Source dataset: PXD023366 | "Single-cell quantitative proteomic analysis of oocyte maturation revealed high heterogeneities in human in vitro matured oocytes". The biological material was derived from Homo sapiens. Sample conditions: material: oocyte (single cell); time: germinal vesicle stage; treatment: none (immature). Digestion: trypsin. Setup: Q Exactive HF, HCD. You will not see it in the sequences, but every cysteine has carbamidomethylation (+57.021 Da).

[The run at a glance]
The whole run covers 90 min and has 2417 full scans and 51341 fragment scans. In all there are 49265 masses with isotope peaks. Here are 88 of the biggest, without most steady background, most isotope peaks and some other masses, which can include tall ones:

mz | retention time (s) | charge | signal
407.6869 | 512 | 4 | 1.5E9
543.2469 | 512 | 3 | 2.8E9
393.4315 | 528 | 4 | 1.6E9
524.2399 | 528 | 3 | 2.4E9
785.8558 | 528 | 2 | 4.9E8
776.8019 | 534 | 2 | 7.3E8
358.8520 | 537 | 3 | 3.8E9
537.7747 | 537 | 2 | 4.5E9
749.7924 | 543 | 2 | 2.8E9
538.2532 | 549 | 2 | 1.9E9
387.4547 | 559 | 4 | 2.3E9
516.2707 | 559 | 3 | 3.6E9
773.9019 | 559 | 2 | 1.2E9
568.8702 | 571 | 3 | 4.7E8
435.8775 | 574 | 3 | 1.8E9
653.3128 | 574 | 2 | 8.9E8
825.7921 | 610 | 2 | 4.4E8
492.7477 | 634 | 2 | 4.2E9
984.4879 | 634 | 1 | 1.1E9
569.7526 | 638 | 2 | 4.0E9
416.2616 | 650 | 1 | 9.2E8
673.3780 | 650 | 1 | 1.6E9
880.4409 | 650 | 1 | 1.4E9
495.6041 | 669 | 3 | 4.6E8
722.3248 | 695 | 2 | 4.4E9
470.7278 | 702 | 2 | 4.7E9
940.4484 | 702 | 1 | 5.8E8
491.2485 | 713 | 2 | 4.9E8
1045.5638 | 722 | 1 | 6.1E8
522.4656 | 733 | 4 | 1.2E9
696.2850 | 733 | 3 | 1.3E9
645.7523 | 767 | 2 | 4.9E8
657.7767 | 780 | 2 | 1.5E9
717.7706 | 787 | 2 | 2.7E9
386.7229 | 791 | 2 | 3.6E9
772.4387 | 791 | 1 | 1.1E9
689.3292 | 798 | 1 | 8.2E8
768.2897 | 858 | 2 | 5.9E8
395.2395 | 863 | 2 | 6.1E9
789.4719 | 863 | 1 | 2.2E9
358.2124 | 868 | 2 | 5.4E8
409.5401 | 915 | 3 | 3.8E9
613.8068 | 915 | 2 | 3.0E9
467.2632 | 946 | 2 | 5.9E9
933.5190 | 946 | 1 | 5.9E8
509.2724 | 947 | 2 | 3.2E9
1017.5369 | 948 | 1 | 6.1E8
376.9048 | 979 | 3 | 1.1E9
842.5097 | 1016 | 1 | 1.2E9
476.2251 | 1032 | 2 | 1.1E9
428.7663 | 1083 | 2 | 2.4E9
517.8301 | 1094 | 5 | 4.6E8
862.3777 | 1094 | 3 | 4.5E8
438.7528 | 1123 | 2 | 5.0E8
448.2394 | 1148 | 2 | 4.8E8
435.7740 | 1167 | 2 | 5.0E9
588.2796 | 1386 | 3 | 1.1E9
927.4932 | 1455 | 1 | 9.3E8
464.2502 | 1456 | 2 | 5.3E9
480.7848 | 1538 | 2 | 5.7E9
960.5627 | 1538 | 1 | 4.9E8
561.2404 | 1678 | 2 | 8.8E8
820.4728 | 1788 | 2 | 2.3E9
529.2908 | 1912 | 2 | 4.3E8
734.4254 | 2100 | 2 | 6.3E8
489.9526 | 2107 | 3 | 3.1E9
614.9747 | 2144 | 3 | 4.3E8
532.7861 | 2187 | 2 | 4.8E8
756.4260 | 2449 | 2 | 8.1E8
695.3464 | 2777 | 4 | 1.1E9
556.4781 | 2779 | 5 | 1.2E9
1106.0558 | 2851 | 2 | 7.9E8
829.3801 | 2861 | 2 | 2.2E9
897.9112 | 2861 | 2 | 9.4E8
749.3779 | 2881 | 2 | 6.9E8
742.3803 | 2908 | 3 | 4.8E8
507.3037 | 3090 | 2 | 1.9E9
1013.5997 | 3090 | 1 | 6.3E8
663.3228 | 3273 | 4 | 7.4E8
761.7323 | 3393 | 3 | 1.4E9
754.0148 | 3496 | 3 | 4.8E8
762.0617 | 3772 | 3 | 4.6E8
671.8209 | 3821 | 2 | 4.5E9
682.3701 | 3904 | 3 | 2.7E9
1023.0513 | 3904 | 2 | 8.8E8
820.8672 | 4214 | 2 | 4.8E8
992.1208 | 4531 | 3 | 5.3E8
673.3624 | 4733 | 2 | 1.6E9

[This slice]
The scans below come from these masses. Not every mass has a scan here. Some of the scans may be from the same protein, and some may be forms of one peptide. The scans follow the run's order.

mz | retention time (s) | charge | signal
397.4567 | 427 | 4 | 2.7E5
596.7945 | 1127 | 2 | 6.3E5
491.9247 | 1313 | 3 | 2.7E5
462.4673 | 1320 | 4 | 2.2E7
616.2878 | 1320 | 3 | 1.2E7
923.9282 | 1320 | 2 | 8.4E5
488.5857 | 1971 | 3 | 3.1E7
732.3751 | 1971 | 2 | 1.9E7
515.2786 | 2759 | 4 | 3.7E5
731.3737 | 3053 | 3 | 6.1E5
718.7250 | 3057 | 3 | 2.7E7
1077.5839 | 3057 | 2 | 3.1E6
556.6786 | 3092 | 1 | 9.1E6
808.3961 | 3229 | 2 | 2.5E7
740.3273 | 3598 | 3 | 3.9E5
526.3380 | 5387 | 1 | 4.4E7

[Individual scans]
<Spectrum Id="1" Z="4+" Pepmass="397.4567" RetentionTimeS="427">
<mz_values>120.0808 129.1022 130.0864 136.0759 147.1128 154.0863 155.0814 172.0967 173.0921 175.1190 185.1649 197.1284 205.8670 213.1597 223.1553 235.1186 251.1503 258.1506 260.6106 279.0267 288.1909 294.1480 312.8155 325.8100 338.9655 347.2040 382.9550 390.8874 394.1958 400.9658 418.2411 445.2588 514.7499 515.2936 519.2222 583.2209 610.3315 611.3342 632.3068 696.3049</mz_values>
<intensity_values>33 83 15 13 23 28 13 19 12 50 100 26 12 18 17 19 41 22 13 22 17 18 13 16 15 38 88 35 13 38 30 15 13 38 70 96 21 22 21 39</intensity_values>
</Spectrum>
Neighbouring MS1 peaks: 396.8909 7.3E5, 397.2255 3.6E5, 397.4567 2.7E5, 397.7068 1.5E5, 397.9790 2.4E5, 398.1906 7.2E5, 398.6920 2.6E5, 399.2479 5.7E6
Proposed peptide: KATDHPHPSTPATAR (confidence 0.90)
Protein: Citron Rho-interacting kinase (CIT, O14578)
Fragment annotation:
y_1	175.12
y_5^2	258.15
y_3	347.20
b_7^2	394.20
y_4	418.24
y_5	515.29

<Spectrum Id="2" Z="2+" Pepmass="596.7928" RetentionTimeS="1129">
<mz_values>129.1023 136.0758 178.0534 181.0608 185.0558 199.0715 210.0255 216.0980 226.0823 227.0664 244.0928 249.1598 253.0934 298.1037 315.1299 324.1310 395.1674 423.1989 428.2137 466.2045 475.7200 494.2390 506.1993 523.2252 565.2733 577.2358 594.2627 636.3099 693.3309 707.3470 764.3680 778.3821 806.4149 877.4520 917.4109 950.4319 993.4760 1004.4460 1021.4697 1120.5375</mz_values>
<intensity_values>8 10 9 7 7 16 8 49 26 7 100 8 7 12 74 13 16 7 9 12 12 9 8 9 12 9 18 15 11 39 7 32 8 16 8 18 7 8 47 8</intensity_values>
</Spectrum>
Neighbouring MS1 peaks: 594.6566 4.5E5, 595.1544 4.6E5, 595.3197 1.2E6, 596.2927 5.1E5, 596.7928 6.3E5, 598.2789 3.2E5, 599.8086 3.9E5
Proposed peptide: AVADGDLEM(ox)VR via the M+1 peak (confidence 0.65)
Protein: Ankyrin repeat domain-containing protein 27 (ANKRD27, Q96NW4), if the peptide is right
Fragment annotation:
y_8^2	475.72
y_6	778.38
y_8	950.43
y_9-NH3	1004.45
y_9	1021.47
y_10	1120.54

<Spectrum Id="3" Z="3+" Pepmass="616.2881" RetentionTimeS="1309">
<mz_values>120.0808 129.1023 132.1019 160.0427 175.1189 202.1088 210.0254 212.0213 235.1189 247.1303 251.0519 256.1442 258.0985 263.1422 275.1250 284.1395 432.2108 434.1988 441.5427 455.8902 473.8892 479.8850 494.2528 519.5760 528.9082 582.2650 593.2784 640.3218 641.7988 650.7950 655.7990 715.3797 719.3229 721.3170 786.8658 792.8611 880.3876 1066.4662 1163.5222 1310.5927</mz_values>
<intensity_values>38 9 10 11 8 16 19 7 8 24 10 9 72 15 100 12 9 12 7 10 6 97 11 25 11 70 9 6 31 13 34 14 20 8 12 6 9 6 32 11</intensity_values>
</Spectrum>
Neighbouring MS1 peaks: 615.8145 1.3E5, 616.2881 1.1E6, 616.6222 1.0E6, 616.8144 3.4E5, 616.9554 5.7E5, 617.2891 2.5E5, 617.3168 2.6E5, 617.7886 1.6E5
Proposed peptide: HHPWAERPSSHDFMI (confidence 0.90)
Protein: NACHT, LRR and PYD domains-containing protein 2 (NLRP2, Q9NX02)
Fragment annotation:
imm. F	120.08
y_1	132.10
a_2	247.13
y_2	263.14
b_2	275.13
b_10^2	593.28
internal PWAER	640.32
b_12^2	719.32
y_13^2	786.87
b_13^2	792.86

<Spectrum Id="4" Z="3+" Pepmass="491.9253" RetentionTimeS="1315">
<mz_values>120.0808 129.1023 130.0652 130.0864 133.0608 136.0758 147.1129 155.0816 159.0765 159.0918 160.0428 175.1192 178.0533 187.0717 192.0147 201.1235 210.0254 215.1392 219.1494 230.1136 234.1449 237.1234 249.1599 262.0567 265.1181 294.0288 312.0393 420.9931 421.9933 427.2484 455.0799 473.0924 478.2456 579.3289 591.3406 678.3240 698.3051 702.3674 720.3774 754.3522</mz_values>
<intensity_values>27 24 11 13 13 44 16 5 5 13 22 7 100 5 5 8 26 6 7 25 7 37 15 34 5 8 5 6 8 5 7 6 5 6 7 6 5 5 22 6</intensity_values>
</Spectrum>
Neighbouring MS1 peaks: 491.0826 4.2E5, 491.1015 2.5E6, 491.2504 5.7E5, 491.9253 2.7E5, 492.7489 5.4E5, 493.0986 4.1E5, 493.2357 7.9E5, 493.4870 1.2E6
Proposed peptide: YLEIQHVEVESK (confidence 0.90)
Protein: NACHT, LRR and PYD domains-containing protein 8 (NLRP8, Q86W28)
Fragment annotation:
y_1-H2O	129.10
y_1-NH3	130.09
imm. Y	136.08
y_1	147.11
y_2	234.14
a_2	249.16
y_8^2	478.25

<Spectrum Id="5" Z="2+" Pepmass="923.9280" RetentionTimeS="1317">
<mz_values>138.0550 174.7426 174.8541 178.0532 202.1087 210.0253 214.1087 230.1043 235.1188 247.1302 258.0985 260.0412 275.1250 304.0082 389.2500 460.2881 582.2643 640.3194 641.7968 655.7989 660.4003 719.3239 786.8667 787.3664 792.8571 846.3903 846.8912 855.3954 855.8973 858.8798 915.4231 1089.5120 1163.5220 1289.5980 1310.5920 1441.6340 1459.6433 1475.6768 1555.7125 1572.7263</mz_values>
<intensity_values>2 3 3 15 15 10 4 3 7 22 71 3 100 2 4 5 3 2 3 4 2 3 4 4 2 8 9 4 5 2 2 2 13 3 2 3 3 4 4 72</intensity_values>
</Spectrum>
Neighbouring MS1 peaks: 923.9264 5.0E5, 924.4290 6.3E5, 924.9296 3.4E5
Same neutral mass as scan 3, at another charge and at about the same time. Shared peaks include that scan's b_2, b_12^2, b_13^2 and y_13^2.
Proposed peptide: HHPWAERPSSHDFMI (confidence 0.99)
Protein: NACHT, LRR and PYD domains-containing protein 2 (NLRP2, Q9NX02)
Fragment annotation:
internal HP	235.12
a_2	247.13
b_2	275.13
internal PWAER	640.32
b_12^2	719.32
y_13^2	786.87
y_13^2 M+1	787.37
b_13^2	792.86
y_14-H2O^2	846.39
y_14-H2O^2 M+1	846.89
y_14^2	855.40
y_14^2 M+1	855.90
y_9	1089.51
y_11	1289.60
y_12	1475.68
y_13-NH3	1555.71
y_13	1572.73

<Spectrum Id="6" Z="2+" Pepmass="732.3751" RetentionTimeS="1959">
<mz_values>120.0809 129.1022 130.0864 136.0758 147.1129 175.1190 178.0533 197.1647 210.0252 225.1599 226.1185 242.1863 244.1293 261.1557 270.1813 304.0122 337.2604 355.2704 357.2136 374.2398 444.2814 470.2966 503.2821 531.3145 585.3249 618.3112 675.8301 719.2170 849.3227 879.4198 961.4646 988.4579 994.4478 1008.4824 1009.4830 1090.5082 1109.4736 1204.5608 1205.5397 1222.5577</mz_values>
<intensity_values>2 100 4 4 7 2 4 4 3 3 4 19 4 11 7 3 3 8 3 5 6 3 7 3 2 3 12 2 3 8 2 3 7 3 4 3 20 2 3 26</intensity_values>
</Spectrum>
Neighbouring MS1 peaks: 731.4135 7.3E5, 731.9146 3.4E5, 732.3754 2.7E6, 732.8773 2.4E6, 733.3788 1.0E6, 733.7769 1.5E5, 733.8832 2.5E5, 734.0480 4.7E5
Proposed peptide: LKIDDFNDELNK (confidence 0.99)
Protein: NACHT, LRR and PYD domains-containing protein 2 (NLRP2, Q9NX02)
Fragment annotation:
imm. F	120.08
y_1-H2O	129.10
y_1-NH3	130.09
y_1	147.11
b_2-NH3	225.16
b_2	242.19
y_2-NH3	244.13
y_2	261.16
b_3-H2O	337.26
b_3	355.27
y_3-NH3	357.21
y_3	374.24
b_4	470.30
y_4	503.28
b_5	585.32
y_5	618.31
y_11^2	675.83
y_7	879.42
b_8	961.46
y_8	994.45
b_9	1090.51
y_9	1109.47
y_10-NH3	1205.54
y_10	1222.56

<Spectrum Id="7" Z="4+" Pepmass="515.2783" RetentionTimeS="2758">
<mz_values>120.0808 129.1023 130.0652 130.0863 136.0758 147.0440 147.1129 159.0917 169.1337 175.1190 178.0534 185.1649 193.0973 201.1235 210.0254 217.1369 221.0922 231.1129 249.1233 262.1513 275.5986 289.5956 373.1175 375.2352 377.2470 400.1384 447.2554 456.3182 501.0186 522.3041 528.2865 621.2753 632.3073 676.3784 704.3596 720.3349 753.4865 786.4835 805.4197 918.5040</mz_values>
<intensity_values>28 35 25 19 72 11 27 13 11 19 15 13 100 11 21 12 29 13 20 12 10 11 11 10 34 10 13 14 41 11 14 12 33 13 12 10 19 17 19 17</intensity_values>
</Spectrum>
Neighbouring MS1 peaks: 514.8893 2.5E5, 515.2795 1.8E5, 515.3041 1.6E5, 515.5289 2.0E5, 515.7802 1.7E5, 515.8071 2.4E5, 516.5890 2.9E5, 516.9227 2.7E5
Proposed peptide: SGGPHGAGVLGLHLEGPFISR (confidence 0.99)
Protein: N-acetylglucosamine-6-phosphate deacetylase (AMDHD2, Q9Y303)
Fragment annotation:
imm. F	120.08
y_1	175.12
y_2	262.15
y_3	375.24
y_4	522.30
y_9^2	528.29
b_8	621.28
y_6	676.38
y_7	805.42
y_8	918.50

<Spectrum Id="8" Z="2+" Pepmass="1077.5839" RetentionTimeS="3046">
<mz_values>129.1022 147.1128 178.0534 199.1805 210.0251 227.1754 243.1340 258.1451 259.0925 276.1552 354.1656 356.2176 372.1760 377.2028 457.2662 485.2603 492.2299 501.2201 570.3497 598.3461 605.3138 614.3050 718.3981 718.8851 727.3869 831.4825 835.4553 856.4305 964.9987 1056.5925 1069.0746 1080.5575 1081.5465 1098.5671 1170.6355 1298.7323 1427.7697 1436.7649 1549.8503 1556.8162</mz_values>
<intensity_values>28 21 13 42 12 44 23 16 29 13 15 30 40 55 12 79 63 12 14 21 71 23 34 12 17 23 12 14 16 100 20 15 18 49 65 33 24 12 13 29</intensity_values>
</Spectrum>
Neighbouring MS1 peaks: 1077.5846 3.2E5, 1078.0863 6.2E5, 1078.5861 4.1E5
Proposed peptide: LLEEIEEKNPQLIIDTEK (confidence 0.99)
Protein: NACHT, LRR and PYD domains-containing protein 2 (NLRP2, Q9NX02)
Fragment annotation:
y_1-H2O	129.10
y_1	147.11
a_2	199.18
b_2	227.18
internal LE	243.13
y_2-H2O	258.15
internal EE	259.09
y_2	276.16
internal LEE-H2O	354.17
b_3	356.22
internal LEE	372.18
y_3	377.20
a_4	457.27
b_4	485.26
y_4	492.23
internal EEIE	501.22
a_5	570.35
b_5	598.35
y_5	605.31
y_6	718.40
b_12^2	718.89
b_6	727.39
y_7	831.48
y_14^2	835.46
b_7	856.43
y_9	1056.59
parent-NH3^2	1069.07
b_9-H2O	1080.56
b_9-NH3	1081.55
b_9	1098.57
y_10	1170.64
y_11	1298.73
y_12	1427.77
b_12	1436.76
b_13	1549.85
y_13	1556.82

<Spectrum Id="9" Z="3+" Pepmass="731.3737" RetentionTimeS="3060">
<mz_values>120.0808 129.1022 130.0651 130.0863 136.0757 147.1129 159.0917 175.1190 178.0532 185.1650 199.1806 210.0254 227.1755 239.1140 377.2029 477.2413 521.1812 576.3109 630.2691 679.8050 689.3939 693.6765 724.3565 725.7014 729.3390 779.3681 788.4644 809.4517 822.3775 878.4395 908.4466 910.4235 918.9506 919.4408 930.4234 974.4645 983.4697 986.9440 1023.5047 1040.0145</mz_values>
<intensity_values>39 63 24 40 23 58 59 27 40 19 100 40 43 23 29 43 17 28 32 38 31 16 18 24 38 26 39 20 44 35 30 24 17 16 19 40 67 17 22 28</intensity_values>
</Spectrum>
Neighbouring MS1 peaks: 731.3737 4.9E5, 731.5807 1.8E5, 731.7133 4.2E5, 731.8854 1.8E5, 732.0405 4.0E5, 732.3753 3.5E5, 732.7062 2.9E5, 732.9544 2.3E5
Proposed peptide: LLEEIEEKNPQLIIDTEK and a calcium ion in place of two protons (+37.947 Da), position not fixed by the fragments (confidence 0.40)
Protein: NACHT, LRR and PYD domains-containing protein 2 (NLRP2, Q9NX02), if the peptide is right
Fragment annotation:
y_1-H2O	129.10
y_1-NH3	130.09
y_1	147.11
a_2	199.18
b_2	227.18
y_3	377.20
y_17^3	693.68
y_12-H2O^2	724.36
parent-NH3^3	725.70
b_12-NH3^2	729.34
y_15^2	918.95
y_16-H2O^2	974.46
y_16^2	983.47
b_17^2	1023.50
y_17^2	1040.01

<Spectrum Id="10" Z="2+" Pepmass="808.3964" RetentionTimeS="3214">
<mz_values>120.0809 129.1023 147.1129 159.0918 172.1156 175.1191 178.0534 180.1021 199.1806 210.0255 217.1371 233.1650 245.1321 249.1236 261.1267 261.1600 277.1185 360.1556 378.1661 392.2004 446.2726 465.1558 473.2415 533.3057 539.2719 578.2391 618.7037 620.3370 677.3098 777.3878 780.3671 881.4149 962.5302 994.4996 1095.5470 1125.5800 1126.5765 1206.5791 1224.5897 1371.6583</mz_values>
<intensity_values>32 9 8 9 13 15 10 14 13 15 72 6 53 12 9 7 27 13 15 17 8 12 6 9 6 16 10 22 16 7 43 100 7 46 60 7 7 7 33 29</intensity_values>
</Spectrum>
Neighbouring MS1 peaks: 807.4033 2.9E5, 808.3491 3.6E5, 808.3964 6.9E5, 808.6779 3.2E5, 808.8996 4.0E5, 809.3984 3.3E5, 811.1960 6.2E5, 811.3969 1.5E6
Proposed peptide: MLFETLTCSSGTLR (confidence 0.99)
Protein: NACHT, LRR and PYD domains-containing protein 2 (NLRP2, Q9NX02)
Fragment annotation:
imm. F	120.08
y_1	175.12
a_2	217.14
internal LF-CO	233.17
b_2	245.13
internal FE-CO	249.12
internal LF	261.16
internal FE	277.12
internal FET-H2O	360.16
internal FET	378.17
b_3	392.20
y_4	446.27
y_5	533.31
y_10-H2O^2	539.27
y_6	620.34
y_7	780.37
y_8	881.41
y_9	994.50
y_10	1095.55
y_11-H2O	1206.58
y_11	1224.59
y_12	1371.66

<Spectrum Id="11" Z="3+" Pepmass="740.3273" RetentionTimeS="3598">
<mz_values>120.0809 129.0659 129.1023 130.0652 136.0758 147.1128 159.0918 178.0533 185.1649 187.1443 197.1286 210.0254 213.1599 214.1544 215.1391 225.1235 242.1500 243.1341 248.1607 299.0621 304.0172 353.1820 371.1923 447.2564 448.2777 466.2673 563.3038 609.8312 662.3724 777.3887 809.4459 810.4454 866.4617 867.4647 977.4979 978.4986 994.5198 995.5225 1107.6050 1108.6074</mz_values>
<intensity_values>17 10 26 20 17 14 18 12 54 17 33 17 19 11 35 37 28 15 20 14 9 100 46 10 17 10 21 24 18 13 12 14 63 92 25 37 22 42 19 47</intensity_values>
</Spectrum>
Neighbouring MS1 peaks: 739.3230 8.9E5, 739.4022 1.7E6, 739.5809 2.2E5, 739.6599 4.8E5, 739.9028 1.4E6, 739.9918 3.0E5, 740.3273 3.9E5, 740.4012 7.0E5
Proposed peptide: not identified
Seems to contain ions of: ELQLQGFVDTVTK, 2+, precursor 739.40. Ions: y_1 147.11, b_2 243.13, y_2 248.16, b_3 371.19, y_4 448.28, y_5 563.30, y_6 662.37, y_7 809.45, y_8 866.46, y_9 994.52, y_10 1107.61

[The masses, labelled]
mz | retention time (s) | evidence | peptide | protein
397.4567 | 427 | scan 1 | KATDHPHPSTPATAR | CIT
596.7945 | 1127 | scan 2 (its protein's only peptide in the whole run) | AVADGDLEM(ox)VR via the M+1 peak (uncertain) | ANKRD27, if the peptide is right (rests on one peptide)
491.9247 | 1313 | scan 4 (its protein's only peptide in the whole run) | YLEIQHVEVESK | NLRP8 (rests on one peptide)
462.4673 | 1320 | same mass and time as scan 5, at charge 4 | HHPWAERPSSHDFMI | NLRP2
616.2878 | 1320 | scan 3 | HHPWAERPSSHDFMI | NLRP2
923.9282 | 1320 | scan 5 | HHPWAERPSSHDFMI | NLRP2
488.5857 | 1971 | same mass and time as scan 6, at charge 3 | LKIDDFNDELNK | NLRP2
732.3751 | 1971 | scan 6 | LKIDDFNDELNK | NLRP2
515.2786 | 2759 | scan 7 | SGGPHGAGVLGLHLEGPFISR | AMDHD2
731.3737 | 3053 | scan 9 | LLEEIEEKNPQLIIDTEK and a calcium ion in place of two protons (+37.947 Da), position not fixed by the fragments (only a guess) | NLRP2, if the peptide is right
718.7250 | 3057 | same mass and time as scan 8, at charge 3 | LLEEIEEKNPQLIIDTEK | NLRP2
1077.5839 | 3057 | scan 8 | LLEEIEEKNPQLIIDTEK | NLRP2
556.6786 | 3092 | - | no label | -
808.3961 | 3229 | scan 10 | MLFETLTCSSGTLR | NLRP2
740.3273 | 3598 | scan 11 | no label | -
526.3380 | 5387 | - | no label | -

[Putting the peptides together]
- Scans 3, 5, 6, 8 and 10: 4 peptides of NACHT, LRR and PYD domains-containing protein 2 (NLRP2, Q9NX02). These scans cover residues 1001-1014 and 1018-1062 of its 1062 residues. Scan 9 may belong here too.